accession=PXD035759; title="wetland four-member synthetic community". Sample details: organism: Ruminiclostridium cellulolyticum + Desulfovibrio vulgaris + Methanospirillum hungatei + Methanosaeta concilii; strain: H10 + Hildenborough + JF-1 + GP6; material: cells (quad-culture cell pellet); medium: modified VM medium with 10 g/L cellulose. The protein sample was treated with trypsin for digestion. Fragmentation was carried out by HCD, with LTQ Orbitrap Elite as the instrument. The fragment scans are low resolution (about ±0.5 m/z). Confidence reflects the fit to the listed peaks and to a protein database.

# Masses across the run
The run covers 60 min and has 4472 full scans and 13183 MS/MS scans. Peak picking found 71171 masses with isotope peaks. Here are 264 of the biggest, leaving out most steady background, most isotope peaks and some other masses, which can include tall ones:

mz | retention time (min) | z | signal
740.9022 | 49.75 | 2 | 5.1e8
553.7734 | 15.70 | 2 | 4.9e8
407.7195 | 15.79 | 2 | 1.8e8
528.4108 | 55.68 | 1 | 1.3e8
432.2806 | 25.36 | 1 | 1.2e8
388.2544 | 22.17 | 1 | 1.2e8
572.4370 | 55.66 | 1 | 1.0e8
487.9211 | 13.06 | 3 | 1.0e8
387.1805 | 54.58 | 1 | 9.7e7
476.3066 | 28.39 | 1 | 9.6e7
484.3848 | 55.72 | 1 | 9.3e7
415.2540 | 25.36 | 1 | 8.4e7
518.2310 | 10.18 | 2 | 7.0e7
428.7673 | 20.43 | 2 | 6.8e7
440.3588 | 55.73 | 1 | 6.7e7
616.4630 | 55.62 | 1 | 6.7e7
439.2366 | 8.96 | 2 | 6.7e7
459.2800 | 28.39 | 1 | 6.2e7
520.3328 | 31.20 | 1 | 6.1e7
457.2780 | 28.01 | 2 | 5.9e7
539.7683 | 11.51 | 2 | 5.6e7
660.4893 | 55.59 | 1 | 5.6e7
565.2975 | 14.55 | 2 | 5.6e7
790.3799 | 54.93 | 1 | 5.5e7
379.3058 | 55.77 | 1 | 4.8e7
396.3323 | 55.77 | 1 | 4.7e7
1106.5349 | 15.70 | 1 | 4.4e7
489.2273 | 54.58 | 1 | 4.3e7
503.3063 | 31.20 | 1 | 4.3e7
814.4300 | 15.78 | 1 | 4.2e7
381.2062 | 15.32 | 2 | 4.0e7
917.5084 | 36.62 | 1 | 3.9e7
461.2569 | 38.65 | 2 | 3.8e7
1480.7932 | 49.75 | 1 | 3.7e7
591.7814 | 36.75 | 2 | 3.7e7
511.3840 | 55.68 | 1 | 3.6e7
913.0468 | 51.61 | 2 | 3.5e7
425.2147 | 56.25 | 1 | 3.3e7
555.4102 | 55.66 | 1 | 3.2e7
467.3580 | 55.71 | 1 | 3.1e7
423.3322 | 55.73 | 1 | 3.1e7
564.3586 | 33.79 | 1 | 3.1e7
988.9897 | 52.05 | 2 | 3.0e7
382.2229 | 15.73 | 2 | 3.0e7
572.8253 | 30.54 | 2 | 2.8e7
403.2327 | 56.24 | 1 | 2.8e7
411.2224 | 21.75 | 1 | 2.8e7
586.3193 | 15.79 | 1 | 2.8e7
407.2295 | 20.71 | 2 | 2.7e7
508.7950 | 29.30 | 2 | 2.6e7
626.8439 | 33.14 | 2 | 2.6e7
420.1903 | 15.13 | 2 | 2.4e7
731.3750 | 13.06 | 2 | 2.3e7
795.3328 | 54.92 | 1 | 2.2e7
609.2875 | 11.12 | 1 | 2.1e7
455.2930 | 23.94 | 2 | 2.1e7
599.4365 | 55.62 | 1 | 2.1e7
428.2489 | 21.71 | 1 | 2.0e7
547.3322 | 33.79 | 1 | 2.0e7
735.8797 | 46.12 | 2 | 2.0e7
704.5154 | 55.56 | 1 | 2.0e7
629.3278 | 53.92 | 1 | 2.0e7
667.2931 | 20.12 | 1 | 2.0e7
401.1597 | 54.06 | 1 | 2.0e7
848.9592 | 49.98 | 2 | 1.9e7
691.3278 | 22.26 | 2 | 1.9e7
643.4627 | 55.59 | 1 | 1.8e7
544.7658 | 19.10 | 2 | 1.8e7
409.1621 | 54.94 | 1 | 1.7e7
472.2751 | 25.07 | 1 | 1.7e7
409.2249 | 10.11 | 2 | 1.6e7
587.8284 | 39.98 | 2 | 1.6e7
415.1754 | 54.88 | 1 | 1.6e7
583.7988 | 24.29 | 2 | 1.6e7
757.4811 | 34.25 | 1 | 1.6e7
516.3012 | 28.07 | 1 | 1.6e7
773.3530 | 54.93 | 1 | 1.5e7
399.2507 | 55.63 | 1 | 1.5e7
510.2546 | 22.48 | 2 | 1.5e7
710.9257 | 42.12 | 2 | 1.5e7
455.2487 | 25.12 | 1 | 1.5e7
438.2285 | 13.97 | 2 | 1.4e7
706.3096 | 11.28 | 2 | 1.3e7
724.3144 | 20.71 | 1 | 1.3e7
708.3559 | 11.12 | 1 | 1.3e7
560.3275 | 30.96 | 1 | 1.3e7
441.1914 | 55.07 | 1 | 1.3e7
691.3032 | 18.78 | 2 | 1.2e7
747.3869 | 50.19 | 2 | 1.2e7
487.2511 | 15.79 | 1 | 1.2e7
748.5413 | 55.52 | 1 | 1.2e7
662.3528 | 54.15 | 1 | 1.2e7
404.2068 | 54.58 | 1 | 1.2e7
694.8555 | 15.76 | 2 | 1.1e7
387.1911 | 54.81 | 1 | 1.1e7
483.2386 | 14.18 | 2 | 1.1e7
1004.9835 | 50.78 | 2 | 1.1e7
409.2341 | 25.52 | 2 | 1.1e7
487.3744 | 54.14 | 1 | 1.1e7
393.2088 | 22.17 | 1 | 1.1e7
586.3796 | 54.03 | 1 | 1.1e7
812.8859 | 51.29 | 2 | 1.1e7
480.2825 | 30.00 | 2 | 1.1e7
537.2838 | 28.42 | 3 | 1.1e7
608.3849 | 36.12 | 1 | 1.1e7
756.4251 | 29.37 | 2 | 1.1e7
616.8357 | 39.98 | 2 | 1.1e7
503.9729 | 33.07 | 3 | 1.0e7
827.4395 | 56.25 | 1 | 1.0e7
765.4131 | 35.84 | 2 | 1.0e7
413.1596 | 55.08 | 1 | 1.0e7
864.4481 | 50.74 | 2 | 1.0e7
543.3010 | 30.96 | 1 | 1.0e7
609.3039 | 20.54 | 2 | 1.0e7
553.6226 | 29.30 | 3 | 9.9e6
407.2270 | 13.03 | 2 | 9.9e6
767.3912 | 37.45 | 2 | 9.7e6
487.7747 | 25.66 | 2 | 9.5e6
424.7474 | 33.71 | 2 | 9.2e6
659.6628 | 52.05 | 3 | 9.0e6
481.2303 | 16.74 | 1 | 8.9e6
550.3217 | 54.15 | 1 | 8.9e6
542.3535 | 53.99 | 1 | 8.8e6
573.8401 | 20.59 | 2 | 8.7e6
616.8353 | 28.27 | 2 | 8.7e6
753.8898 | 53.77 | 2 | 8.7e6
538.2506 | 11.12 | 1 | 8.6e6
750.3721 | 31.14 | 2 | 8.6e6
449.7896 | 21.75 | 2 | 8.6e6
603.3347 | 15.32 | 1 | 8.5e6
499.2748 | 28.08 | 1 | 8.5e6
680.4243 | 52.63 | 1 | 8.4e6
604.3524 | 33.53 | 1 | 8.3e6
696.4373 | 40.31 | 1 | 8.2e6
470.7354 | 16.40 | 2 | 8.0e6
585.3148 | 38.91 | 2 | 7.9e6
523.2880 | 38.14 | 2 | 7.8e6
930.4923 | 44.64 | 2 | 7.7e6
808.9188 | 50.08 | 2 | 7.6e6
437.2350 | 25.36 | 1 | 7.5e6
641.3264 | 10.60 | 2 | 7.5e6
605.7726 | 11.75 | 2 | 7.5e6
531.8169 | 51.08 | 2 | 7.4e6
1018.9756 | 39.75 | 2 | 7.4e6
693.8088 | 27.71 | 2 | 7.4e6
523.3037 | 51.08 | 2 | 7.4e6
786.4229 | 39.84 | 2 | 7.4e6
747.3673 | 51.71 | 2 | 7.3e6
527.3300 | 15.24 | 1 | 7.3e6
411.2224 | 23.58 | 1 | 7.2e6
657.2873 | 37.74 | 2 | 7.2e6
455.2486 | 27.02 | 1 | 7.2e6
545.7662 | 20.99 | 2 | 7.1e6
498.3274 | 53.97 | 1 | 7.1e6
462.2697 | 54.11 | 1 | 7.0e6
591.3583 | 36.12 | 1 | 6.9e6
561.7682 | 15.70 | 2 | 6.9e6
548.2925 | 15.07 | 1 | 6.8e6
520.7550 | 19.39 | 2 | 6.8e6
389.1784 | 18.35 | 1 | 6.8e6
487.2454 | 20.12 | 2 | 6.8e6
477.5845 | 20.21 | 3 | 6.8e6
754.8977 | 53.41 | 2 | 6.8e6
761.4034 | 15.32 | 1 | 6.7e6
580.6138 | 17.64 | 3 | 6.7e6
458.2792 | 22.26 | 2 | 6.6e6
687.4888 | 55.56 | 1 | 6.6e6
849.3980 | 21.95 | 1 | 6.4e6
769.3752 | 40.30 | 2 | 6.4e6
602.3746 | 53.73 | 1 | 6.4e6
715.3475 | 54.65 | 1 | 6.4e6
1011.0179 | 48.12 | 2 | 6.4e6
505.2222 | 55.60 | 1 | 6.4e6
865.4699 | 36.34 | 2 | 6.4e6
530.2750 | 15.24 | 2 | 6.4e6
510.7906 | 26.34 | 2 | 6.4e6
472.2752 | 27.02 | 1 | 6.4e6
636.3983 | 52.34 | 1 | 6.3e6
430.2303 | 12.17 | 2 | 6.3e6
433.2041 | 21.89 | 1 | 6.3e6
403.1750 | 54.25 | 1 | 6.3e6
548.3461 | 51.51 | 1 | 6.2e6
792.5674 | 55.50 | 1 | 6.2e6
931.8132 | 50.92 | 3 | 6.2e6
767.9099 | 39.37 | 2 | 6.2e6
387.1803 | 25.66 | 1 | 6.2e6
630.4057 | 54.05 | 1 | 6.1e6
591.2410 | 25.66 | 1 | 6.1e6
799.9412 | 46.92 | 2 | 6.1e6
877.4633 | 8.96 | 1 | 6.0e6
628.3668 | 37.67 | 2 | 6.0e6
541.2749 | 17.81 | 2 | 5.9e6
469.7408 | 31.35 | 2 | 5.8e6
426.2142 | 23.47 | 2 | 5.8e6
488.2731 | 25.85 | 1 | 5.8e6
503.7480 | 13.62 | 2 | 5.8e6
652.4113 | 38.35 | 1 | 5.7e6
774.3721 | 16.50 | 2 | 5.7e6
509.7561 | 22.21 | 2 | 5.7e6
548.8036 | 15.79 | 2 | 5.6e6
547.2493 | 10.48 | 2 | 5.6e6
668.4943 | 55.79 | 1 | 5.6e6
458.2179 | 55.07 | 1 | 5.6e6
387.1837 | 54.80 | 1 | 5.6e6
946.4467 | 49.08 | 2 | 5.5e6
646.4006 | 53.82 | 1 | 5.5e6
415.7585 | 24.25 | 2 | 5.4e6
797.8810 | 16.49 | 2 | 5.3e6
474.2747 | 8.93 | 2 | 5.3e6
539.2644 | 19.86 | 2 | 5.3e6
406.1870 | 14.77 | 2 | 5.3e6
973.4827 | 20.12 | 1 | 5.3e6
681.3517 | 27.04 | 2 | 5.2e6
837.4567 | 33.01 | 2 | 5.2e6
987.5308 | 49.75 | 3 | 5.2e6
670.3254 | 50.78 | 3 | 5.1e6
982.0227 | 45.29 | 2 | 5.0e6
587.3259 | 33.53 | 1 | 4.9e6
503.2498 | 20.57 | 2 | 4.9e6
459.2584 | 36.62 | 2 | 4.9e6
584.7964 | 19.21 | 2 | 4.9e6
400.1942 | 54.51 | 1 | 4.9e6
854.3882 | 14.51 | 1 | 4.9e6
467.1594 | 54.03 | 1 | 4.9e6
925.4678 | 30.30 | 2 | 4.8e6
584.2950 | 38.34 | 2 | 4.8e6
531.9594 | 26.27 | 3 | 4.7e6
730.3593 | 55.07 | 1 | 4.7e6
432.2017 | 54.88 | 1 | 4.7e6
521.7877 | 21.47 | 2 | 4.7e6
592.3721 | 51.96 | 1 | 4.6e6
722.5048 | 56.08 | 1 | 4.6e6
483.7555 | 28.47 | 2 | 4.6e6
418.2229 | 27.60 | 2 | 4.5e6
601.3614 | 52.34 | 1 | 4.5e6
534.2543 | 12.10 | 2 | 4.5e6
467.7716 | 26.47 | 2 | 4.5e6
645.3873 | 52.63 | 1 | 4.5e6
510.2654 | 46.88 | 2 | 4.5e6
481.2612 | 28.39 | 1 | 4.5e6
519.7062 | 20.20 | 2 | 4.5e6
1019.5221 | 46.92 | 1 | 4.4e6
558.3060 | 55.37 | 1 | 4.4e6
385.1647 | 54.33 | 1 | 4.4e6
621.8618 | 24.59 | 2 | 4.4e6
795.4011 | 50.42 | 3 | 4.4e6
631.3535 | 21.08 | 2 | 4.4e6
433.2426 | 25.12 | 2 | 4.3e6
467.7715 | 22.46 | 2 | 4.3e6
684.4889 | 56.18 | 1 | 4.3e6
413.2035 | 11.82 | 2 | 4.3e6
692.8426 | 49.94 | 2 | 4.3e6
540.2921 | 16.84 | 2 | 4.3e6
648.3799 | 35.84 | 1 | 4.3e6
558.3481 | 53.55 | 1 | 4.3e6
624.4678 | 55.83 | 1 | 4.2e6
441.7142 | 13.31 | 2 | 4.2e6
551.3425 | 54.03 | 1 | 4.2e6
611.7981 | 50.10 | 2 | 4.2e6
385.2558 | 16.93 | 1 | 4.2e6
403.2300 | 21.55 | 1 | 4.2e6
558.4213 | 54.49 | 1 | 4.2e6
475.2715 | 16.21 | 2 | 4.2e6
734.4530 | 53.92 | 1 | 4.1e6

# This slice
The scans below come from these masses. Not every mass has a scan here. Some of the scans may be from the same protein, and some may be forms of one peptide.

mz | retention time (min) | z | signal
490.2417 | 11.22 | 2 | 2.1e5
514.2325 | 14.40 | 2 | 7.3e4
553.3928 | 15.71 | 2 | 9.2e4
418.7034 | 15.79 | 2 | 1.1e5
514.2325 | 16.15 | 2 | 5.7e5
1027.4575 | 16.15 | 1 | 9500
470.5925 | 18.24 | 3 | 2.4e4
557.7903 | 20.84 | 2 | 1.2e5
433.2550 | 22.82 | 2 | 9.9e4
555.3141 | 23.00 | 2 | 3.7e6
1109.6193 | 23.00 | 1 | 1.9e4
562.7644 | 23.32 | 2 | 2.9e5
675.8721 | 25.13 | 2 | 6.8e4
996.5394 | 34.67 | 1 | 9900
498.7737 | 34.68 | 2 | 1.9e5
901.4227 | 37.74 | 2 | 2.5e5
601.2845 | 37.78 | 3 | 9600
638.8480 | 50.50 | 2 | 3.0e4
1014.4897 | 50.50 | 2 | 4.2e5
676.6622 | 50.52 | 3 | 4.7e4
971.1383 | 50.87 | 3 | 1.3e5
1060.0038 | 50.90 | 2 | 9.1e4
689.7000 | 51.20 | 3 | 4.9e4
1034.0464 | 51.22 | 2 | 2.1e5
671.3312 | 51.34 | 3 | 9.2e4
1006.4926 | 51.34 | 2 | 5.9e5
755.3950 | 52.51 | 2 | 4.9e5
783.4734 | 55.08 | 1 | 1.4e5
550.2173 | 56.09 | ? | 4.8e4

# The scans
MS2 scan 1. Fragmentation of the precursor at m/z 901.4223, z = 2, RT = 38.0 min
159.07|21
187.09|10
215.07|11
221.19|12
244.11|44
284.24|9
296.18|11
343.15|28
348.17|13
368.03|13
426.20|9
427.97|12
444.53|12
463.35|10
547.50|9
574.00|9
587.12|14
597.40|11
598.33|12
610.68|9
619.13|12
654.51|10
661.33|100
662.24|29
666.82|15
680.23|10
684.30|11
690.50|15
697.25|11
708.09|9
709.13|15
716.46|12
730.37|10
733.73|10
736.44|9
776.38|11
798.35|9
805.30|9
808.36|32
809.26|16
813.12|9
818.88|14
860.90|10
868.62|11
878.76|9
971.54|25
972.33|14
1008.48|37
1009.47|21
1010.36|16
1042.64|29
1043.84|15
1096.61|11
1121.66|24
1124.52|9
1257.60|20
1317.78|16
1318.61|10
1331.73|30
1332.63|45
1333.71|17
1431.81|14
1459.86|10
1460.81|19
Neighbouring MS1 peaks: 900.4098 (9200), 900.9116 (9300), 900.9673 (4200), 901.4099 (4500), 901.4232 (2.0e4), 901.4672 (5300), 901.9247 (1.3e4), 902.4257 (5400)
ID: WGVTTSQAYFPTDNSK
Estimated confidence: near certain
Also possible: none in contention
Source protein: ABC transporter related (Ccel_1367, B8I1C3)
Assignments: 348.17 [y3 +NSK] | 463.35 [y4 +D] | 661.33 [y6 +PT] | 808.36 [y7 +F] | 971.54 [y8 +Y] | 1042.64 [y9 +A] | 1257.60 [y11 +SQ] | 730.37 [y13 2+ +TT] | 244.11 [b2 +WG] | 343.15 [b3 +V] | 426.20 [b4-H2O] | 1124.52 [b10-NH3] | 662.24 [y6 M+1] | 809.26 [y7 M+1]

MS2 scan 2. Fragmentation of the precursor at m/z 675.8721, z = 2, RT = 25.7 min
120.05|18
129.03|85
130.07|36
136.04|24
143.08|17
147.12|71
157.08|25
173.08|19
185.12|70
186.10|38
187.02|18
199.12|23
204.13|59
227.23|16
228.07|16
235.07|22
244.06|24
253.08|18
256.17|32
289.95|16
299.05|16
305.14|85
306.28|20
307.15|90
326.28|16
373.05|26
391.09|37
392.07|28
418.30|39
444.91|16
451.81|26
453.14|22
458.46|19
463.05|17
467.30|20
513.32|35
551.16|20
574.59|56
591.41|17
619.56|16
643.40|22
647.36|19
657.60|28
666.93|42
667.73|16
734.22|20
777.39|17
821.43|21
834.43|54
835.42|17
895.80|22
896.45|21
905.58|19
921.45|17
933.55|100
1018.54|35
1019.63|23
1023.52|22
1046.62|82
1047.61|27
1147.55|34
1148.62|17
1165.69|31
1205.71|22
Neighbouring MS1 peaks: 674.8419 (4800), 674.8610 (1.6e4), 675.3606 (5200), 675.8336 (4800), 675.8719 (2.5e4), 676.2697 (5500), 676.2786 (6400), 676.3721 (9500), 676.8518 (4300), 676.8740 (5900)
ID: LRNEYTGVLTGK
Estimated confidence: near certain
Also possible: none in contention
Source protein: Glutamate dehydrogenase (Ccel_2430, B8I5M4)
Assignments: 147.12 [y1 +K] | 204.13 [y2 +G] | 305.14 [y3 +T] | 418.30 [y4 +L] | 619.56 [y11 2+] | 513.32 [b4] | 777.39 [b6 +YT] | 834.43 [b7 +G] | 933.55 [b8 +V] | 467.30 [b8 2+] | 1046.62 [b9 +L] | 1147.55 [b10 +T] | 129.03 [y1-H2O] | 821.43 [y8-NH3] | 574.59 [b10 2+ or y6] | 666.93 [precursor-H2O 2+] | 136.04 [imm(Y)] | 835.42 [b7 M+1] | 1047.61 [b9 M+1] | 1148.62 [b10 M+1]

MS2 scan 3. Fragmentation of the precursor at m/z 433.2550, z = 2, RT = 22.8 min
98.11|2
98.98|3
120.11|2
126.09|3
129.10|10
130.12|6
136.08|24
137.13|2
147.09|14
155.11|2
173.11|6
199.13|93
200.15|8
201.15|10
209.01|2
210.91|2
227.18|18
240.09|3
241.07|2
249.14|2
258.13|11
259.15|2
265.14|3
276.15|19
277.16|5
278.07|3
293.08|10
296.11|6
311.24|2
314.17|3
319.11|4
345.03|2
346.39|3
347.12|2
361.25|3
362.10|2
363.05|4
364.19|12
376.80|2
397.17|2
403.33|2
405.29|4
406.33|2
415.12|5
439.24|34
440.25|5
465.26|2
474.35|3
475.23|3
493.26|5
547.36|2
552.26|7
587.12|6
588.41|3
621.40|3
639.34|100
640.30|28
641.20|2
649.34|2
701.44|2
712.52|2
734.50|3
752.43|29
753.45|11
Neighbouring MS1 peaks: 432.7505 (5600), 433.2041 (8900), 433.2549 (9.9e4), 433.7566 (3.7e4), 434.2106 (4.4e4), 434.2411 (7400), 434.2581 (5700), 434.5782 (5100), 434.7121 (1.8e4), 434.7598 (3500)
ID: IISLYEK
Estimated confidence: toss-up
Also possible: LISLYEK (toss-up)
Source protein: Sulfatase (Ccel_0704, B8I7S6)
Assignments for the leading candidate: 147.09 [y1 +K] | 276.15 [y2 +E] | 439.24 [y3 +Y] | 552.26 [y4 +L] | 639.34 [y5 +S] | 752.43 [y6 +I] | 227.18 [b2 +II] | 314.17 [b3 +S] | 129.10 [y1-H2O] | 258.13 [y2-H2O] | 621.40 [y5-H2O] | 734.50 [y6-H2O] | 296.11 [b3-H2O] | 199.13 [a2] | 136.08 [imm(Y)] | 440.25 [y3 M+1] | 640.30 [y5 M+1] | 753.45 [y6 M+1]

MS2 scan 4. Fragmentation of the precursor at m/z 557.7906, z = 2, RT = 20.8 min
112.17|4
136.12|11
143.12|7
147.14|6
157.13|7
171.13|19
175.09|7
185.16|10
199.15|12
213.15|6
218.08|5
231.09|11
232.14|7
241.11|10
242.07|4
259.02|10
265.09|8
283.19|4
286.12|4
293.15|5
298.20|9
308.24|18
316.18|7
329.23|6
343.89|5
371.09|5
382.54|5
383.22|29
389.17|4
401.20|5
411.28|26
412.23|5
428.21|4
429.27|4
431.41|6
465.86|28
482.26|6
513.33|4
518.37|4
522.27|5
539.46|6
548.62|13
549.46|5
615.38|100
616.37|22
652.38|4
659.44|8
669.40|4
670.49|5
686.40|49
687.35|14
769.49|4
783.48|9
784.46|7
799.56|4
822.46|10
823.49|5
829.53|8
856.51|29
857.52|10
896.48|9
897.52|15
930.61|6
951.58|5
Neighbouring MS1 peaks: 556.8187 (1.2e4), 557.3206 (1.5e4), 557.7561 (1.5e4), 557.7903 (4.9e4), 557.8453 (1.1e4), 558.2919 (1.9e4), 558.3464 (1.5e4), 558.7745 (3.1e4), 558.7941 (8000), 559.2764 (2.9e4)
ID: EEGLAPETIR
Estimated confidence: near certain
Also possible: none in contention
Source protein: Phosphomethylpyrimidine synthase (thiC, Q72C73, Nitratidesulfovibrio vulgaris)
Assignments: 175.09 [y1 +R] | 389.17 [y3 +TI] | 518.37 [y4 +E] | 615.38 [y5 +P] | 308.24 [y5 2+] | 686.40 [y6 +A] | 343.89 [y6 2+] | 799.56 [y7 +L] | 856.51 [y8 +G] | 259.02 [b2 +EE] | 316.18 [b3 +G] | 157.13 [y1-H2O] | 669.40 [y6-NH3] | 241.11 [b2-H2O] | 298.20 [b3-H2O] | 411.28 [b4-H2O] | 482.26 [b5-H2O] | 231.09 [a2] | 401.20 [a4] | 548.62 [precursor-H2O 2+] | 412.23 [b4-H2O M+1] | 616.37 [y5 M+1] | 687.35 [y6 M+1] | 857.52 [y8 M+1]

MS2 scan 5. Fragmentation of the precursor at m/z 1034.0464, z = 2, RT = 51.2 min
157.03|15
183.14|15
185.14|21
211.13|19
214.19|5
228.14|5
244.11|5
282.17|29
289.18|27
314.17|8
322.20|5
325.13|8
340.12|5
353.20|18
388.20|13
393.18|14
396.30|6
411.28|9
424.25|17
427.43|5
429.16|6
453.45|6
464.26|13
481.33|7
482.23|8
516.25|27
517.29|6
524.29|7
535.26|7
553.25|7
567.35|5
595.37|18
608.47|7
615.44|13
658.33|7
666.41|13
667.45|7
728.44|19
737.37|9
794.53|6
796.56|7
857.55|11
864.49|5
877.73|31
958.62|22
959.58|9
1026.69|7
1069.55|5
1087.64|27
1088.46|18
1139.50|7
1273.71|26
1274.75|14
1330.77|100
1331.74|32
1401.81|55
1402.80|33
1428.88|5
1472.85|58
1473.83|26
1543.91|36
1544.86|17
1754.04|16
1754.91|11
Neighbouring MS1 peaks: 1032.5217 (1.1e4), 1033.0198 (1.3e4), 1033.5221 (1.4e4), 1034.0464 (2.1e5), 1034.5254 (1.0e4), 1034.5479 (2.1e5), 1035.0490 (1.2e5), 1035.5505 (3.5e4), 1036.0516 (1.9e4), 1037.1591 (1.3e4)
ID: ALEPLAAAGWETELVQVGGR
Estimated confidence: near certain
Also possible: none in contention
Source protein: FMN reductase, NADPH-dependent (DVU_0819, Q72DW0, Nitratidesulfovibrio vulgaris)
Assignments: 289.18 [y3 +GGR] | 388.20 [y4 +V] | 516.25 [y5 +Q] | 615.44 [y6 +V] | 728.44 [y7 +L] | 857.55 [y8 +E] | 958.62 [y9 +T] | 1087.64 [y10 +E] | 1273.71 [y11 +W] | 1330.77 [y12 +G] | 1401.81 [y13 +A] | 1472.85 [y14 +A] | 1543.91 [y15 +A] | 1754.04 [y17 +PL] | 877.73 [y17 2+] | 185.14 [b2 +AL] | 314.17 [b3 +E] | 411.28 [b4 +P] | 524.29 [b5 +L] | 595.37 [b6 +A] | 666.41 [b7 +A] | 794.53 [b9 +AG] | 214.19 [y2-H2O] | 1069.55 [y10-H2O] | 535.26 [y10-H2O 2+] | 393.18 [b4-H2O] | 567.35 [a6] | 737.37 [b8 or y14 2+] | 517.29 [y5 M+1] | 667.45 [b7 M+1] | 959.58 [y9 M+1] | 1088.46 [y10 M+1] | 1274.75 [y11 M+1] | 1331.74 [y12 M+1] | 1402.80 [y13 M+1] | 1473.83 [y14 M+1] | 1544.86 [y15 M+1] | 1754.91 [y17 M+1]

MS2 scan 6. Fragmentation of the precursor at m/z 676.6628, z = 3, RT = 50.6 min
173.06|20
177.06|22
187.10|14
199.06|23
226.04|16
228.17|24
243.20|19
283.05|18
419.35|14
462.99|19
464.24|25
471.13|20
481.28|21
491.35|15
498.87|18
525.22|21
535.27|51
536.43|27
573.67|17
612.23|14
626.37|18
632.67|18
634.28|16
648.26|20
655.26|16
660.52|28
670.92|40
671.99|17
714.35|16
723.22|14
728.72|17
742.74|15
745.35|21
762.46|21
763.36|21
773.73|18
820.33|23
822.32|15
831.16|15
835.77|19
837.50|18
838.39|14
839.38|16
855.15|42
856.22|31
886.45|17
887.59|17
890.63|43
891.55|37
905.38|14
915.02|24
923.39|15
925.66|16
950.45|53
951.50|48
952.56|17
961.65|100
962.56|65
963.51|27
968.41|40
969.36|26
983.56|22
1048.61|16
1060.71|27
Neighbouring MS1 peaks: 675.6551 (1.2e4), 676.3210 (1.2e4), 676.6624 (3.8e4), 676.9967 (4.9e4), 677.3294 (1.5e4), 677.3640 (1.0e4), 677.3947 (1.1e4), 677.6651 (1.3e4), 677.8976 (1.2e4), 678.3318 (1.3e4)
ID: EYGM[Oxidation]EDNLVAGANIAGFLK
Estimated confidence: near certain
Also possible: none in contention
Source protein: Glutamate dehydrogenase (Ccel_2430, B8I5M4)
Assignments: 464.24 [y4] | 535.27 [y5 +A] | 648.26 [y6 +I] | 762.46 [y7 +N] | 890.63 [y9 +GA] | 961.65 [y10 +A] | 481.28 [y10 2+] | 1060.71 [y11 +V] | 626.37 [b5] | 855.15 [b7 +DN] | 968.41 [b8 +L] | 243.20 [y2-NH3] | 723.22 [b6-H2O] | 950.45 [y18 2+ or b8-H2O] | 670.92 [precursor-H2O 3+] | 962.56 [y10 M+1] | 969.36 [b8 M+1]

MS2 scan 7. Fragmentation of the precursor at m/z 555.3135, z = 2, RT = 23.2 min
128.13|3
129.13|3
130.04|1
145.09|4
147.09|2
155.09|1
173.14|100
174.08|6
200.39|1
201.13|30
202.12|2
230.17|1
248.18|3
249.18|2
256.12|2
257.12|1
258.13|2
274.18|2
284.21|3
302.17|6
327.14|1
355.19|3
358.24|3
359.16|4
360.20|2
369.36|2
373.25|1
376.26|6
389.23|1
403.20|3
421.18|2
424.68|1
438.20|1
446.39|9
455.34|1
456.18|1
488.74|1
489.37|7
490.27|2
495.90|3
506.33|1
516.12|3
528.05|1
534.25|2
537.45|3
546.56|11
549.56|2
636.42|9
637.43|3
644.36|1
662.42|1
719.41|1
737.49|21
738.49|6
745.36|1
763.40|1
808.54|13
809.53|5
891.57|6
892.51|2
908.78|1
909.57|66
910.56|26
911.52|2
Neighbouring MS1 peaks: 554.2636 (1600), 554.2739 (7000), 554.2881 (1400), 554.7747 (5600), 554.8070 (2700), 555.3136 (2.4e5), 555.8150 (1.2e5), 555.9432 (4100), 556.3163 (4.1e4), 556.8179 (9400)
ID: TVTATFIQTK
Estimated confidence: near certain
Also possible: none in contention
Source protein: Endoglucanase (Ccel_2392, B8I5I9)
Assignments: 248.18 [y2 +TK] | 376.26 [y3 +Q] | 489.37 [y4 +I] | 636.42 [y5 +F] | 737.49 [y6 +T] | 808.54 [y7 +A] | 909.57 [y8 +T] | 201.13 [b2 +TV] | 302.17 [b3 +T] | 129.13 [y1-H2O] | 358.24 [y3-H2O] | 359.16 [y3-NH3] | 891.57 [y8-H2O] | 284.21 [b3-H2O] | 355.19 [b4-H2O] | 173.14 [a2] | 446.39 [y8-H2O 2+ or a5] | 546.56 [precursor-H2O 2+] | 490.27 [y4 M+1] | 637.43 [y5 M+1] | 738.49 [y6 M+1] | 809.53 [y7 M+1] | 910.56 [y8 M+1]

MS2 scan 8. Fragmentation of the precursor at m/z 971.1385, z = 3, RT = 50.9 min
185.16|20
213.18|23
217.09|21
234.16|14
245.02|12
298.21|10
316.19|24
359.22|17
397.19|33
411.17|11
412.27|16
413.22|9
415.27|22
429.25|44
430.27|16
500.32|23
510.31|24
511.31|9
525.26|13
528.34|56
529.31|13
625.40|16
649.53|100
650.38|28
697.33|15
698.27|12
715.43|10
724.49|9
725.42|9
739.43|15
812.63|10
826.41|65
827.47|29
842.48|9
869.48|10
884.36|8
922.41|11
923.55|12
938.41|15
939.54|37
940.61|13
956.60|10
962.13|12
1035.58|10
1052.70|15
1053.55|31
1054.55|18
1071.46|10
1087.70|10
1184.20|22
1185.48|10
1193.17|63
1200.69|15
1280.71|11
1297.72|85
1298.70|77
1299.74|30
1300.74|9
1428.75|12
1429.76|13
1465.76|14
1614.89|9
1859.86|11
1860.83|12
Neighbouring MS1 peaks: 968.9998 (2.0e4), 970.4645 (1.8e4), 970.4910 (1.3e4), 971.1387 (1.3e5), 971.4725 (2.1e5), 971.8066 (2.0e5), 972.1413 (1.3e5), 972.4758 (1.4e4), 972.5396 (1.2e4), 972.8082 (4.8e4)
ID: IVTDVPVTNIGDN[Deamidated]GSMPFNISNDIYSK
Estimated confidence: toss-up
Also possible: IVTDVPVTN[Deamidated]IGDNGSMPFNISNDIYSK (long shot); IVTDVPVTNIGDNGSMPFN[Deamidated]ISNDIYSK (long shot)
Source protein: Endoglucanase (Ccel_2392, B8I5I9)
Assignments for the leading candidate: 234.16 [y2 +SK] | 397.19 [y3 +Y] | 510.31 [y4 +I] | 739.43 [y6 +ND] | 826.41 [y7 +S] | 1053.55 [y9 +NI] | 1200.69 [y10 +F] | 1297.72 [y11 +P] | 649.53 [y11 2+] | 1428.75 [y12 +M] | 1859.86 [y17] | 213.18 [b2 +IV] | 429.25 [b4 +TD] | 528.34 [b5 +V] | 724.49 [b7 +PV] | 1052.70 [b10 +TNI] | 1614.89 [b16] | 217.09 [y2-NH3] | 1280.71 [y11-NH3] | 411.17 [b4-H2O] | 1465.76 [b15-H2O] | 185.16 [a2] | 500.32 [a5] | 625.40 [y5 or b6] | 939.54 [y8 or b9] | 1035.58 [y9-H2O or b10-NH3] | 430.27 [b4 M+1] | 511.31 [y4 M+1] | 529.31 [b5 M+1] | 827.47 [y7 M+1] | 1054.55 [y9 M+1] | 1298.70 [y11 M+1] | 1429.76 [y12 M+1] | 1860.83 [y17 M+1]

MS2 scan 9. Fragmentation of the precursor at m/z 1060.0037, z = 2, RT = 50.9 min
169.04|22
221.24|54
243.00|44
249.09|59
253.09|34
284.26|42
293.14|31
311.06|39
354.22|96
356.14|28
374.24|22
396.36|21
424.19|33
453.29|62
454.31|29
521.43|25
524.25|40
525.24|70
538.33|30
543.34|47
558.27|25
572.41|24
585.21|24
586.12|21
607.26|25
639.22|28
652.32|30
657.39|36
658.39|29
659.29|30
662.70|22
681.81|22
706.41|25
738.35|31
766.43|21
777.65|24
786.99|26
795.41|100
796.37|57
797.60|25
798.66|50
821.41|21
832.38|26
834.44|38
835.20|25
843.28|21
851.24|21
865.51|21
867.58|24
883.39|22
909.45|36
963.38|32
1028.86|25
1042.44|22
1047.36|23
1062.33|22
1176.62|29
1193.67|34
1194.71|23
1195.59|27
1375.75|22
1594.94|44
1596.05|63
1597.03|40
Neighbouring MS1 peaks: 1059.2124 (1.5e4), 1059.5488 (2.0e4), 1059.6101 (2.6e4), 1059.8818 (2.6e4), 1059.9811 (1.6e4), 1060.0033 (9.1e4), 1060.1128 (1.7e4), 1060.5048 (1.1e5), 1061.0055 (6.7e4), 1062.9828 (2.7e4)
ID: no reliable match

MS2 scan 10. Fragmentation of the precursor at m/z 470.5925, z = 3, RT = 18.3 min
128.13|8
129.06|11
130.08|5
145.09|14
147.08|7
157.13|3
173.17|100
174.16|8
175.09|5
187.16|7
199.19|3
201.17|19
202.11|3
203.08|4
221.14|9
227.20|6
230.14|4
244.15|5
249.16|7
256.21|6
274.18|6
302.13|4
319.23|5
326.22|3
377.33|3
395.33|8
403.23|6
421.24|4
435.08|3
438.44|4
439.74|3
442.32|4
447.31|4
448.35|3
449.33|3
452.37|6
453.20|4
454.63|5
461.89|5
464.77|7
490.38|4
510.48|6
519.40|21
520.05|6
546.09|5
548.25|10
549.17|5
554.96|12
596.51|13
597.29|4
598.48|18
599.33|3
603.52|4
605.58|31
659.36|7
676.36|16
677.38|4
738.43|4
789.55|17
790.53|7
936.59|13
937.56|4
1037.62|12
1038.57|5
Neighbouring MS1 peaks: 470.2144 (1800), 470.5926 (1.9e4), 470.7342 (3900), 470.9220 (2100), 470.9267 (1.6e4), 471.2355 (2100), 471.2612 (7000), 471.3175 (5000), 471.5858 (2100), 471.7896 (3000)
Compared with scan 7, the neutral mass is about 300.14 Da heavier. The peaks in common include scan 7's b2. Shifted by that mass: scan 7's y2 to 548.25 (y5 here), y3 to 676.36 (y6 here), y4 to 789.55 (y7 here), y5 to 936.59 (y8 here), y6 to 1037.62 (y9 here).
ID: TVTATFIQTKGDK
Estimated confidence: near certain
Also possible: none in contention
Source protein: Endoglucanase (Ccel_2392, B8I5I9)
Assignments: 147.08 [y1 +K] | 319.23 [y3 +GD] | 447.31 [y4 +K] | 548.25 [y5 +T] | 676.36 [y6 +Q] | 789.55 [y7 +I] | 395.33 [y7 2+] | 936.59 [y8 +F] | 1037.62 [y9 +T] | 519.40 [y9 2+] | 554.96 [y10 2+ +A] | 605.58 [y11 2+ +T] | 201.17 [b2 +TV] | 129.06 [y1-H2O] | 244.15 [y2-H2O] | 596.51 [y11-H2O 2+] | 173.17 [a2] | 274.18 [a3] | 549.17 [y5 M+1] | 677.38 [y6 M+1] | 790.53 [y7 M+1] | 937.56 [y8 M+1] | 1038.57 [y9 M+1]

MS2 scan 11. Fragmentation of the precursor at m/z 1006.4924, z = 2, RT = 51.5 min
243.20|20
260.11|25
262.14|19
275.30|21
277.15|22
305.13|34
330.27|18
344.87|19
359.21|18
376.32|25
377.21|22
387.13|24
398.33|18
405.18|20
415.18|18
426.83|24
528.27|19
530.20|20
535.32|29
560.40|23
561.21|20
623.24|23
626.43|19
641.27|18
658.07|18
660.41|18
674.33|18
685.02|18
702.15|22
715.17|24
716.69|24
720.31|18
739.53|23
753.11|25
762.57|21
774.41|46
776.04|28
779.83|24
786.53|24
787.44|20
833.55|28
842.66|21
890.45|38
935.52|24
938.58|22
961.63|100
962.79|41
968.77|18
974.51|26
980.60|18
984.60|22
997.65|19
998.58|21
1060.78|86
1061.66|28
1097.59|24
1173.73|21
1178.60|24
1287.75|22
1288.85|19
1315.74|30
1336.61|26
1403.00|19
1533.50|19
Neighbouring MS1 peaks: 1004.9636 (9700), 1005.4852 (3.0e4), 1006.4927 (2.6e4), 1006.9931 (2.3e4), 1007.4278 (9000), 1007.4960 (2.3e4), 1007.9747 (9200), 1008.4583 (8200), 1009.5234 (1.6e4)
Relative to scan 6, the neutral mass is about 16.00 Da lighter. Shared peaks include that scan's y5, y7, y9, y10 and y11.
ID: EYGMEDNLVAGANIAGFLK
Estimated confidence: near certain
Also possible: none in contention
Source protein: Glutamate dehydrogenase (Ccel_2430, B8I5M4)
Assignments: 260.11 [y2 +LK] | 535.32 [y5 +AGF] | 762.57 [y7 +NI] | 833.55 [y8 +A] | 890.45 [y9 +G] | 961.63 [y10 +A] | 1060.78 [y11 +V] | 1173.73 [y12 +L] | 1287.75 [y13 +N] | 1403.00 [y14 +D] | 702.15 [y14 2+] | 243.20 [y2-NH3] | 935.52 [b8-NH3] | 997.65 [precursor-H2O 2+] | 962.79 [y10 M+1] | 1061.66 [y11 M+1] | 1288.85 [y13 M+1]

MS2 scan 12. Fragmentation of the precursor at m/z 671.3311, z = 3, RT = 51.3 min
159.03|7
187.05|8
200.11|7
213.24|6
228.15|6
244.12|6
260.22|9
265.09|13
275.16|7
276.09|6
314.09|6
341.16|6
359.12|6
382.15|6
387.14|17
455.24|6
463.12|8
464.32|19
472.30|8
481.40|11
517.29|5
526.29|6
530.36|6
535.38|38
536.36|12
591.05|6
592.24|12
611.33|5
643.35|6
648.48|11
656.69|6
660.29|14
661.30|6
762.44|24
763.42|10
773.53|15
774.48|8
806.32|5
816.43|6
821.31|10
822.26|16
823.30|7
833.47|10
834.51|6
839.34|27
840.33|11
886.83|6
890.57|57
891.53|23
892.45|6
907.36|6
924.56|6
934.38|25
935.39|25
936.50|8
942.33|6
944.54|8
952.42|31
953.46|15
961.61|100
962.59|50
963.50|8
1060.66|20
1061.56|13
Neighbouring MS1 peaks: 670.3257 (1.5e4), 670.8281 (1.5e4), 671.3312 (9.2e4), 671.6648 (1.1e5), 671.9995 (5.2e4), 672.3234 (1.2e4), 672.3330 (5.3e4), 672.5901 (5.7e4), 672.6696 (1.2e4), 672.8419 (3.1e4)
Same neutral mass as scan 11, at another charge and at about the same time. Shared peaks include scan 11's y2, y5, y7, y8, y9, y10 and y11.
ID: EYGMEDNLVAGANIAGFLK
Estimated confidence: near certain
Also possible: none in contention
Source protein: Glutamate dehydrogenase (Ccel_2430, B8I5M4)
Assignments: 260.22 [y2 +LK] | 464.32 [y4 +GF] | 535.38 [y5 +A] | 648.48 [y6 +I] | 762.44 [y7 +N] | 833.47 [y8 +A] | 890.57 [y9 +G] | 961.61 [y10 +A] | 481.40 [y10 2+] | 1060.66 [y11 +V] | 839.34 [b7] | 952.42 [b8 +L] | 526.29 [b9 2+ +V] | 944.54 [y10-NH3] | 275.16 [b2-H2O] | 463.12 [b4-H2O] | 592.24 [b5-H2O] | 821.31 [b7-H2O] | 822.26 [b7-NH3] | 934.38 [b8-H2O] | 935.39 [b8-NH3] | 265.09 [a2] | 536.36 [y5 M+1] | 763.42 [y7 M+1] | 823.30 [b7-NH3 M+1] | 834.51 [y8 M+1] | 840.33 [b7 M+1] | 891.53 [y9 M+1] | 936.50 [b8-NH3 M+1] | 953.46 [b8 M+1] | 962.59 [y10 M+1] | 1061.56 [y11 M+1]

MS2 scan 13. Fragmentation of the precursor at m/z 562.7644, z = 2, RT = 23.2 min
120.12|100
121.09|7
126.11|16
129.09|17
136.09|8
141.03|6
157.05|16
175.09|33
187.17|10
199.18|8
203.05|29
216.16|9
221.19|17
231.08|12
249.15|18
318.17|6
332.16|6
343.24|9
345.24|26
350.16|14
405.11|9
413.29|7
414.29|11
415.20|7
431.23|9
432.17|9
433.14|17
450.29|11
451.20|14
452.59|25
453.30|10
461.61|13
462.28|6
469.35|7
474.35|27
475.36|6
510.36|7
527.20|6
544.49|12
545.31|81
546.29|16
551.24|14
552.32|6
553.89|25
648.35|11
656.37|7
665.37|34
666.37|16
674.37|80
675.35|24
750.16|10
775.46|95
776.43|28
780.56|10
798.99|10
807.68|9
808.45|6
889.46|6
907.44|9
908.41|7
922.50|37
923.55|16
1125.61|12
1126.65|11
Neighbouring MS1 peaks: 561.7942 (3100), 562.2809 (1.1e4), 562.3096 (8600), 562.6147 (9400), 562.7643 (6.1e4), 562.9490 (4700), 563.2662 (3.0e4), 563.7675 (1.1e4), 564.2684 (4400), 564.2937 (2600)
ID: SDFTEAEGIR
Estimated confidence: near certain
Also possible: none in contention
Source protein: ABC transporter related (Ccel_1367, B8I1C3)
Assignments: 345.24 [y3 +GIR] | 474.35 [y4 +E] | 545.31 [y5 +A] | 674.37 [y6 +E] | 775.46 [y7 +T] | 922.50 [y8 +F] | 203.05 [b2 +SD] | 350.16 [b3 +F] | 451.20 [b4 +T] | 157.05 [y1-H2O] | 527.20 [y5-H2O] | 656.37 [y6-H2O] | 510.36 [y9-H2O 2+] | 332.16 [b3-H2O] | 433.14 [b4-H2O] | 175.09 [a2 or y1] | 553.89 [precursor-H2O 2+] | 120.12 [imm(F)] | 475.36 [y4 M+1] | 546.29 [y5 M+1] | 675.35 [y6 M+1] | 776.43 [y7 M+1] | 923.55 [y8 M+1]

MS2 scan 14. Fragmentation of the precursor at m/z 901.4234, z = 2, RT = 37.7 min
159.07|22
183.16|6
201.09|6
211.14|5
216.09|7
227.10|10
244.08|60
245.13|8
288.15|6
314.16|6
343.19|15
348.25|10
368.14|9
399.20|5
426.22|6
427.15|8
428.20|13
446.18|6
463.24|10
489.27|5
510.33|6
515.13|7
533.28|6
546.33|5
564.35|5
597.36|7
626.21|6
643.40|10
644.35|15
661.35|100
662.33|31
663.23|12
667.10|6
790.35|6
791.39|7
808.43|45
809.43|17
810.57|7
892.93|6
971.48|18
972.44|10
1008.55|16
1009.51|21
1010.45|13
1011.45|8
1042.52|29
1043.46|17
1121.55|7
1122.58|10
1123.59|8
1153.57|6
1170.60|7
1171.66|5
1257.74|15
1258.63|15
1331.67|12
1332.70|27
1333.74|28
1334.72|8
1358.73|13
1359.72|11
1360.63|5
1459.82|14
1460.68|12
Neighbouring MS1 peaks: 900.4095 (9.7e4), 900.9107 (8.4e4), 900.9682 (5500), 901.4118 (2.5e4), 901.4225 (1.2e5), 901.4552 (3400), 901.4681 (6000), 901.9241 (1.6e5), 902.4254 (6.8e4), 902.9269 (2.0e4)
Same precursor as scan 1 and at about the same time. Shared peaks include scan 1's b3, y3, y4, y6, y7, y8, y9 and y11.
ID: WGVTTSQAYFPTDNSK
Estimated confidence: near certain
Also possible: none in contention
Source protein: ABC transporter related (Ccel_1367, B8I1C3)
Assignments: 348.25 [y3 +NSK] | 463.24 [y4 +D] | 564.35 [y5 +T] | 661.35 [y6 +P] | 808.43 [y7 +F] | 971.48 [y8 +Y] | 1042.52 [y9 +A] | 1170.60 [y10 +Q] | 1257.74 [y11 +S] | 1358.73 [y12 +T] | 1459.82 [y13 +T] | 244.08 [b2 +WG] | 343.19 [b3 +V] | 446.18 [y4-NH3] | 546.33 [y5-H2O] | 643.40 [y6-H2O] | 644.35 [y6-NH3] | 790.35 [y7-H2O] | 791.39 [y7-NH3] | 1153.57 [y10-NH3] | 227.10 [b2-NH3] | 426.22 [b4-H2O] | 662.33 [y6 M+1] | 809.43 [y7 M+1] | 972.44 [y8 M+1] | 1043.46 [y9 M+1] | 1171.66 [y10 M+1] | 1359.72 [y12 M+1] | 1460.68 [y13 M+1]

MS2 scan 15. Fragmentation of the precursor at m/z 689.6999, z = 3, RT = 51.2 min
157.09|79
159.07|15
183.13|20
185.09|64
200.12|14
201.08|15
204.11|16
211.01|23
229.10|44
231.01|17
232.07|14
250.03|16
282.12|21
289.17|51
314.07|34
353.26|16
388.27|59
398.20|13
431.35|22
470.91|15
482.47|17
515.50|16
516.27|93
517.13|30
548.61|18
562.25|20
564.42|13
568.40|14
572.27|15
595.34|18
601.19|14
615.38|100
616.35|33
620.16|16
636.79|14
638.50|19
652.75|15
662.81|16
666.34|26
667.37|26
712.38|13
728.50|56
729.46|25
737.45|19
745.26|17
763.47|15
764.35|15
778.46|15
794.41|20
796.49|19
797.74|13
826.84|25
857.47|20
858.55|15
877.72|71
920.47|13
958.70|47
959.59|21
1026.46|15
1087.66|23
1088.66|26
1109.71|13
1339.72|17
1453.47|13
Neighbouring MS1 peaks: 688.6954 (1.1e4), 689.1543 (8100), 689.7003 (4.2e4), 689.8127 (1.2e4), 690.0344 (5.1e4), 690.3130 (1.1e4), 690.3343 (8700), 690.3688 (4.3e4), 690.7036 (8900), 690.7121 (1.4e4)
Same neutral mass as scan 5, in a different charge state and at about the same time. Recurring here: that scan's y4, y5, y6, y7, y8, y9, y10 and y17 2+.
ID: ALEPLAAAGWETELVQVGGR
Estimated confidence: near certain
Also possible: none in contention
Source protein: FMN reductase, NADPH-dependent (DVU_0819, Q72DW0, Nitratidesulfovibrio vulgaris)
Assignments: 289.17 [y3 +GGR] | 388.27 [y4 +V] | 516.27 [y5 +Q] | 615.38 [y6 +V] | 728.50 [y7 +L] | 857.47 [y8 +E] | 958.70 [y9 +T] | 1087.66 [y10 +E] | 877.72 [y17 2+] | 185.09 [b2 +AL] | 314.07 [b3 +E] | 595.34 [b6 +PLA] | 666.34 [b7 +A] | 737.45 [b8 +A] | 794.41 [b9 +G] | 1109.71 [b11 +WE] | 1339.72 [b13 +TE] | 763.47 [y15-H2O 2+] | 157.09 [y1-H2O or a2] | 159.07 [imm(W)] | 517.13 [y5 M+1] | 616.35 [y6 M+1] | 729.46 [y7 M+1] | 858.55 [y8 M+1] | 959.59 [y9 M+1]

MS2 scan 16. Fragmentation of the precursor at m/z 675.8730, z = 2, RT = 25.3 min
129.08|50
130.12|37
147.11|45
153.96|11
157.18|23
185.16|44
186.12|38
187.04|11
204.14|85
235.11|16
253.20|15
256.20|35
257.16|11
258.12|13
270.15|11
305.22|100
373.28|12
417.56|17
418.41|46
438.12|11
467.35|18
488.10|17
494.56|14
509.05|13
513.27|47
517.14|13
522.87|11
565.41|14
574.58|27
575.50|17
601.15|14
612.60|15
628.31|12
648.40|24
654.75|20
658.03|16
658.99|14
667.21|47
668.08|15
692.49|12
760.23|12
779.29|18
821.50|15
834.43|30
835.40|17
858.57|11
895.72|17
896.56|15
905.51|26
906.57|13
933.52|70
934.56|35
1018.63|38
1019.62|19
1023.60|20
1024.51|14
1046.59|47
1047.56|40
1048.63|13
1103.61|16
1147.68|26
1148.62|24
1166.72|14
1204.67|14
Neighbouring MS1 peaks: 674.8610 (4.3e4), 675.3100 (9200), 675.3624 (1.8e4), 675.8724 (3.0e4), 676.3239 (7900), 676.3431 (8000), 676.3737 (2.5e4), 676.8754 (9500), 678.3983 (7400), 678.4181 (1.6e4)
Same precursor as scan 2 and at about the same time. The peaks in common include scan 2's b7, b8, b9, b10, y1, y2, y3 and y4.
ID: LRNEYTGVLTGK
Estimated confidence: near certain
Also possible: none in contention
Source protein: Glutamate dehydrogenase (Ccel_2430, B8I5M4)
Assignments: 147.11 [y1 +K] | 204.14 [y2 +G] | 305.22 [y3 +T] | 418.41 [y4 +L] | 270.15 [b2 +LR] | 513.27 [b4 +NE] | 834.43 [b7 +YTG] | 933.52 [b8 +V] | 1046.59 [b9 +L] | 1147.68 [b10 +T] | 1204.67 [b11 +G] | 129.08 [y1-H2O] | 821.50 [y8-NH3] | 253.20 [b2-NH3] | 648.40 [a5] | 905.51 [a8] | 574.58 [b10 2+ or y6] | 667.21 [precursor-H2O 2+] | 835.40 [b7 M+1] | 934.56 [b8 M+1] | 1047.56 [b9 M+1]

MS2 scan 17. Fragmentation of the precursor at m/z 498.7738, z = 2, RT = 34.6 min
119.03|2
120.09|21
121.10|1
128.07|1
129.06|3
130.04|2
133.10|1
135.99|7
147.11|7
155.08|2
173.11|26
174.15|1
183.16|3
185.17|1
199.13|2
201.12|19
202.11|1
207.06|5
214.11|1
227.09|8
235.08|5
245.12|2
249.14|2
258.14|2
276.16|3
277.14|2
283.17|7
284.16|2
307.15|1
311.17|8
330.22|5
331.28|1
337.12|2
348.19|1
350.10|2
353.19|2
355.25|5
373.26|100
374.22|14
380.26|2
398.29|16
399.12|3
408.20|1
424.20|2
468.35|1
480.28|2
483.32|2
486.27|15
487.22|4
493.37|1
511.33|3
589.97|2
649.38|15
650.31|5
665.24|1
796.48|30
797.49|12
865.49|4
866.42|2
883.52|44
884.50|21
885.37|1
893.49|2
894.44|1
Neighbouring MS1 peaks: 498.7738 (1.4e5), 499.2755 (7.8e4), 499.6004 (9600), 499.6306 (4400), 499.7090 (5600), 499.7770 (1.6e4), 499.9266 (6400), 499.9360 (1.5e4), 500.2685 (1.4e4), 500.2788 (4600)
ID: ISFYIPEK
Estimated confidence: near certain
Also possible: none in contention
Source protein: PsbP C-terminal domain-containing protein (Ccel_1884, B8I389)
Assignments: 147.11 [y1 +K] | 276.16 [y2 +E] | 373.26 [y3 +P] | 486.27 [y4 +I] | 649.38 [y5 +Y] | 796.48 [y6 +F] | 883.52 [y7 +S] | 201.12 [b2 +IS] | 511.33 [b4 +FY] | 129.06 [y1-H2O] | 355.25 [y3-H2O] | 865.49 [y7-H2O] | 183.16 [b2-H2O] | 330.22 [b3-H2O] | 173.11 [a2] | 483.32 [a4] | 120.09 [imm(F)] | 135.99 [imm(Y)] | 374.22 [y3 M+1] | 487.22 [y4 M+1] | 650.31 [y5 M+1] | 797.49 [y6 M+1] | 884.50 [y7 M+1]

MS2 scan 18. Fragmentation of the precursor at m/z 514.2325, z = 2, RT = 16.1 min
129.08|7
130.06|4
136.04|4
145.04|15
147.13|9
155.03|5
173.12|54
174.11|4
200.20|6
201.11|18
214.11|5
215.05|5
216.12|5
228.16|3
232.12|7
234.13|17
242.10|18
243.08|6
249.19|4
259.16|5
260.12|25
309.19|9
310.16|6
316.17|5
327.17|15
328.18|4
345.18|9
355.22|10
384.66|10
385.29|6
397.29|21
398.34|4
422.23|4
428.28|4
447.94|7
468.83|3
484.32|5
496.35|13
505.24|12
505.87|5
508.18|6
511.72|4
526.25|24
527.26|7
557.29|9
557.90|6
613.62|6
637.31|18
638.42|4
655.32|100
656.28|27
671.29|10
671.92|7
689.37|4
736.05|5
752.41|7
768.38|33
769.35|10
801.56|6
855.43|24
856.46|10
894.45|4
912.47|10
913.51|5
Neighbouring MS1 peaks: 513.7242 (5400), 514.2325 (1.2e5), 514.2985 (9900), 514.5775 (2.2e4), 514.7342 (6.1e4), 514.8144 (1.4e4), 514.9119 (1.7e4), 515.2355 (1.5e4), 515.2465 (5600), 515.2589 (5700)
ID: DGSIEEYSK
Estimated confidence: near certain
Also possible: none in contention
Source protein: Peptidase S8 and S53 subtilisin kexin sedolisin (Ccel_3196, B8I0G0)
Assignments: 147.13 [y1 +K] | 234.13 [y2 +S] | 397.29 [y3 +Y] | 526.25 [y4 +E] | 655.32 [y5 +E] | 768.38 [y6 +I] | 384.66 [y6 2+] | 855.43 [y7 +S] | 428.28 [y7 2+] | 912.47 [y8 +G] | 173.12 [b2 +DG] | 260.12 [b3 +S] | 129.08 [y1-H2O] | 508.18 [y4-H2O] | 637.31 [y5-H2O] | 894.45 [y8-H2O] | 155.03 [b2-H2O] | 242.10 [b3-H2O] | 355.22 [b4-H2O] | 484.32 [b5-H2O] | 145.04 [a2] | 232.12 [a3] | 345.18 [a4] | 505.24 [precursor-H2O 2+] | 136.04 [imm(Y)] | 398.34 [y3 M+1] | 527.26 [y4 M+1] | 638.42 [y5-H2O M+1] | 656.28 [y5 M+1] | 769.35 [y6 M+1] | 856.46 [y7 M+1] | 913.51 [y8 M+1]

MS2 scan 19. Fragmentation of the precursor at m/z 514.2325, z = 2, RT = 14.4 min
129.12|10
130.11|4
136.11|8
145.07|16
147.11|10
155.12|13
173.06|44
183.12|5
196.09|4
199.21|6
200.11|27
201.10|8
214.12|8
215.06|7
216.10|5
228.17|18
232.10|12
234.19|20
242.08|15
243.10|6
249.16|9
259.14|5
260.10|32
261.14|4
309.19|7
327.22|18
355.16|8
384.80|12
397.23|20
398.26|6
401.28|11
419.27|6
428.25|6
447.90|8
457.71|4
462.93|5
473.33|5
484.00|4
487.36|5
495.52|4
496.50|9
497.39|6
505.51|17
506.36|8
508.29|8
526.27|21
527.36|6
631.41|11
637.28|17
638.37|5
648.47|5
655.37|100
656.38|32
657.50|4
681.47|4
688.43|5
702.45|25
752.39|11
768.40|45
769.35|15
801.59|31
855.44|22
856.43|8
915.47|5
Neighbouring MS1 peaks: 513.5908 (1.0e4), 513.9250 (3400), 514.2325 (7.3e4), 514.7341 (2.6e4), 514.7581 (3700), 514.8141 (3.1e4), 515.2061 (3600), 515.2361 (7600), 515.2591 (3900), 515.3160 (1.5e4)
The same precursor as scan 18, but 2 min earlier. Shared peaks include that scan's y2, y3, y4, y5, y6, y6 2+, y7 and y7 2+.
ID: DGSIEEYSK
Estimated confidence: near certain
Also possible: none in contention
Source protein: Peptidase S8 and S53 subtilisin kexin sedolisin (Ccel_3196, B8I0G0)
Assignments: 147.11 [y1 +K] | 234.19 [y2 +S] | 397.23 [y3 +Y] | 526.27 [y4 +E] | 655.37 [y5 +E] | 768.40 [y6 +I] | 384.80 [y6 2+] | 855.44 [y7 +S] | 428.25 [y7 2+] | 173.06 [b2 +DG] | 260.10 [b3 +S] | 631.41 [b6 +IEE] | 129.12 [y1-H2O] | 508.29 [y4-H2O] | 637.28 [y5-H2O] | 447.90 [y8-H2O 2+] | 155.12 [b2-H2O] | 242.08 [b3-H2O] | 355.16 [b4-H2O] | 145.07 [a2] | 232.10 [a3] | 505.51 [precursor-H2O 2+] | 136.11 [imm(Y)] | 398.26 [y3 M+1] | 527.36 [y4 M+1] | 656.38 [y5 M+1] | 769.35 [y6 M+1] | 856.43 [y7 M+1]

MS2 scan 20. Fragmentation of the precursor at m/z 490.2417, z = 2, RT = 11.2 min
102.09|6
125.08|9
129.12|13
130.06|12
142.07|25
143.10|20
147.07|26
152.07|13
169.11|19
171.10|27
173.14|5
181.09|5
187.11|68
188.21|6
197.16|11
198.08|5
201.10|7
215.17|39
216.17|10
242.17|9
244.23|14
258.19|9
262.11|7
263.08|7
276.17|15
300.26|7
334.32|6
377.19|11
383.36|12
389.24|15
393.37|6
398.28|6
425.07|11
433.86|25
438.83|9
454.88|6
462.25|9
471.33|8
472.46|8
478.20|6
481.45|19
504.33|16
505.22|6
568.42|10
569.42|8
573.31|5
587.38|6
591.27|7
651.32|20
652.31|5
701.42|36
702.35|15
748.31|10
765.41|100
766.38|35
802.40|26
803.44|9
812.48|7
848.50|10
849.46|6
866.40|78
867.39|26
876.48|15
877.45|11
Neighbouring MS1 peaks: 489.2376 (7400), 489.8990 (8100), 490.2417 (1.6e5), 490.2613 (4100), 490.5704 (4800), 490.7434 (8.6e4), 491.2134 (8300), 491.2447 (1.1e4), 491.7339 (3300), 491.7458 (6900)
ID: LTNM[Oxidation]DIEK
Estimated confidence: near certain
Also possible: none in contention
Source protein: Peptidase S8 and S53 subtilisin kexin sedolisin (Ccel_3196, B8I0G0)
Assignments: 147.07 [y1 +K] | 276.17 [y2 +E] | 389.24 [y3 +I] | 504.33 [y4 +D] | 651.32 [y5 +M[Oxidation]] | 765.41 [y6 +N] | 383.36 [y6 2+] | 866.40 [y7 +T] | 433.86 [y7 2+] | 215.17 [b2 +LT] | 591.27 [b5 +NM[Oxidation]D] | 129.12 [y1-H2O] | 258.19 [y2-H2O] | 748.31 [y6-NH3] | 197.16 [b2-H2O] | 573.31 [b5-H2O] | 187.11 [a2] | 481.45 [precursor-H2O 2+] | 505.22 [y4 M+1] | 652.31 [y5 M+1] | 766.38 [y6 M+1] | 867.39 [y7 M+1]

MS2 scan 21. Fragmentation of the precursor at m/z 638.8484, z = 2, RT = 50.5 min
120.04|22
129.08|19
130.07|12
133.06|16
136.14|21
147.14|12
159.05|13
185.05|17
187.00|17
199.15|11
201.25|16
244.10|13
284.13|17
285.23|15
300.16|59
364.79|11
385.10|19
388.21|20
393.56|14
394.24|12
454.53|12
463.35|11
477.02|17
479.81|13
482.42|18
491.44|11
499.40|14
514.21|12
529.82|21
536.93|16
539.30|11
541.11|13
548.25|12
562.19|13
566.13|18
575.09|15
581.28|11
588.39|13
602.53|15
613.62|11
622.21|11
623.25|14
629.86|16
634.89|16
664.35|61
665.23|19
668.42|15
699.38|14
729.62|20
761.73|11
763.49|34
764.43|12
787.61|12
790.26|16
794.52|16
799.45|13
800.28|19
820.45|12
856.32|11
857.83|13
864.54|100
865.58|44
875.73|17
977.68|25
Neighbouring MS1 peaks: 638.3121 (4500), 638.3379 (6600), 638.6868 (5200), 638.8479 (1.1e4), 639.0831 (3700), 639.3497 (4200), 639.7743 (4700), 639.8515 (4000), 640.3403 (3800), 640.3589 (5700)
ID: ADLITVFEGVGR
Estimated confidence: near certain
Also possible: none in contention
Source protein: Dihydroxy-acid dehydratase (ilvD, Q725Q1, Nitratidesulfovibrio vulgaris)
Assignments: 388.21 [y4] | 664.35 [y6 +FE] | 763.49 [y7 +V] | 864.54 [y8 +T] | 977.68 [y9 +I] | 187.00 [b2 +AD] | 300.16 [b3 +L] | 514.21 [b5 +IT] | 159.05 [a2] | 629.86 [precursor-H2O 2+] | 120.04 [imm(F)] | 665.23 [y6 M+1] | 764.43 [y7 M+1] | 865.58 [y8 M+1]

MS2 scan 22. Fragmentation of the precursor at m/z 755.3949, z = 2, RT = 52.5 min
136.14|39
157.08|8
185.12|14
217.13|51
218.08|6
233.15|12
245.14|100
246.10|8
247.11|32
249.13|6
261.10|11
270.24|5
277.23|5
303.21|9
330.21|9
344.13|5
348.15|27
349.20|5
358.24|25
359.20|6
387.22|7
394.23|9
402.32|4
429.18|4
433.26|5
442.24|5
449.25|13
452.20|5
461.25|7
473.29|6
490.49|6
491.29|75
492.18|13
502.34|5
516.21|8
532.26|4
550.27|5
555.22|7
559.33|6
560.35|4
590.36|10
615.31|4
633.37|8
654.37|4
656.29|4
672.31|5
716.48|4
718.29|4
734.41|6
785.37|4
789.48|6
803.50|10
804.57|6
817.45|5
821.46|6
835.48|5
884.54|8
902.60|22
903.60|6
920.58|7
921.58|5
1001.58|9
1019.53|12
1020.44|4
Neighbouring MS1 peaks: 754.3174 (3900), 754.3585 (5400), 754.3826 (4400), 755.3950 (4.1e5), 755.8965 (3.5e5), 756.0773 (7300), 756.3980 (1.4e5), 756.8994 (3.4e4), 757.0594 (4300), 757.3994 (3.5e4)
ID: ALYLGDTSVVPFID
Estimated confidence: near certain
Also possible: none in contention
Source protein: Endoglucanase (Ccel_2392, B8I5I9)
Assignments: 247.11 [y2 +ID] | 394.23 [y3 +F] | 491.29 [y4 +P] | 590.36 [y5 +V] | 185.12 [b2 +AL] | 348.15 [b3 +Y] | 461.25 [b4 +L] | 633.37 [b6 +GD] | 734.41 [b7 +T] | 821.46 [b8 +S] | 920.58 [b9 +V] | 1019.53 [b10 +V] | 473.29 [y4-H2O] | 330.21 [b3-H2O] | 615.31 [b6-H2O] | 803.50 [b8-H2O] | 902.60 [b9-H2O] | 1001.58 [b10-H2O] | 157.08 [a2] | 433.26 [a4] | 136.14 [imm(Y)] | 492.18 [y4 M+1] | 804.57 [b8-H2O M+1] | 903.60 [b9-H2O M+1] | 921.58 [b9 M+1] | 1020.44 [b10 M+1]

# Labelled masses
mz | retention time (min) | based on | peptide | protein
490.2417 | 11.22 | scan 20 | LTNM[Oxidation]DIEK | Peptidase S8 and S53 subtilisin kexin sedolisin (B8I0G0)
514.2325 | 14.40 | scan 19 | DGSIEEYSK | Peptidase S8 and S53 subtilisin kexin sedolisin (B8I0G0)
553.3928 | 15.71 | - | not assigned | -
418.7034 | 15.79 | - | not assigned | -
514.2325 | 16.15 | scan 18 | DGSIEEYSK | Peptidase S8 and S53 subtilisin kexin sedolisin (B8I0G0)
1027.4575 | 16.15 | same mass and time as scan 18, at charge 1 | DGSIEEYSK | Peptidase S8 and S53 subtilisin kexin sedolisin (B8I0G0)
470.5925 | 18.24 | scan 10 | TVTATFIQTKGDK | Endoglucanase (B8I5I9)
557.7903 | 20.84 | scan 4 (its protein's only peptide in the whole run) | EEGLAPETIR | thiC (rests on one peptide)
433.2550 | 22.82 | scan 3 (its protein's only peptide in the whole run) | IISLYEK (I or L uncertain) | Sulfatase (B8I7S6) (rests on one peptide)
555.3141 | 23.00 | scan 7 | TVTATFIQTK | Endoglucanase (B8I5I9)
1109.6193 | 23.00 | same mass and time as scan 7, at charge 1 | TVTATFIQTK | Endoglucanase (B8I5I9)
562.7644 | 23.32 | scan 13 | SDFTEAEGIR | ABC transporter related (B8I1C3)
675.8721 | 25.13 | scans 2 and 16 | LRNEYTGVLTGK | Glutamate dehydrogenase (B8I5M4)
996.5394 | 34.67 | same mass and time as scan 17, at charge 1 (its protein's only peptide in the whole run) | ISFYIPEK | PsbP C-terminal domain-containing protein (B8I389) (rests on one peptide)
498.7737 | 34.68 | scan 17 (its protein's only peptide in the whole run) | ISFYIPEK | PsbP C-terminal domain-containing protein (B8I389) (rests on one peptide)
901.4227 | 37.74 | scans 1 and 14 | WGVTTSQAYFPTDNSK | ABC transporter related (B8I1C3)
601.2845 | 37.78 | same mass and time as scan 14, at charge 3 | WGVTTSQAYFPTDNSK | ABC transporter related (B8I1C3)
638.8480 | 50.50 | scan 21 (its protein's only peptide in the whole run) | ADLITVFEGVGR | ilvD (rests on one peptide)
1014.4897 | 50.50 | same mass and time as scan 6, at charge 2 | EYGM[Oxidation]EDNLVAGANIAGFLK | Glutamate dehydrogenase (B8I5M4)
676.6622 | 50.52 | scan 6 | EYGM[Oxidation]EDNLVAGANIAGFLK | Glutamate dehydrogenase (B8I5M4)
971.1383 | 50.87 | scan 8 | IVTDVPVTNIGDN[Deamidated]GSMPFNISNDIYSK (site uncertain) | Endoglucanase (B8I5I9)
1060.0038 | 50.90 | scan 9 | not assigned | -
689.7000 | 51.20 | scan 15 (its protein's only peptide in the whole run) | ALEPLAAAGWETELVQVGGR | FMN reductase, NADPH-dependent (Q72DW0) (rests on one peptide)
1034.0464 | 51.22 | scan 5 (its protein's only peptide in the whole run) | ALEPLAAAGWETELVQVGGR | FMN reductase, NADPH-dependent (Q72DW0) (rests on one peptide)
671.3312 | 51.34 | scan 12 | EYGMEDNLVAGANIAGFLK | Glutamate dehydrogenase (B8I5M4)
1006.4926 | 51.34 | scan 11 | EYGMEDNLVAGANIAGFLK | Glutamate dehydrogenase (B8I5M4)
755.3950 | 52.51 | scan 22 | ALYLGDTSVVPFID | Endoglucanase (B8I5I9)
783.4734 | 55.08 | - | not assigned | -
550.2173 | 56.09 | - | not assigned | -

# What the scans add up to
- Scans 1, 13 and 14: 2 peptides of ABC transporter related (Ccel_1367, B8I1C3). These scans cover residues 106-115 and 378-393 of its 538 residues.
- Scans 2, 6, 11, 12 and 16: 2 peptides of Glutamate dehydrogenase (Ccel_2430, B8I5M4). These scans cover residues 183-194 and 415-433 of its 445 residues.
- Scans 7, 8, 10 and 22: 4 peptides of Endoglucanase (Ccel_2392, B8I5I9). These scans cover residues 151-163, 290-316 and 402-415 of its 874 residues.
- Scans 18, 19 and 20: 2 peptides of Peptidase S8 and S53 subtilisin kexin sedolisin (Ccel_3196, B8I0G0). These scans cover residues 73-81 and 191-198 of its 632 residues.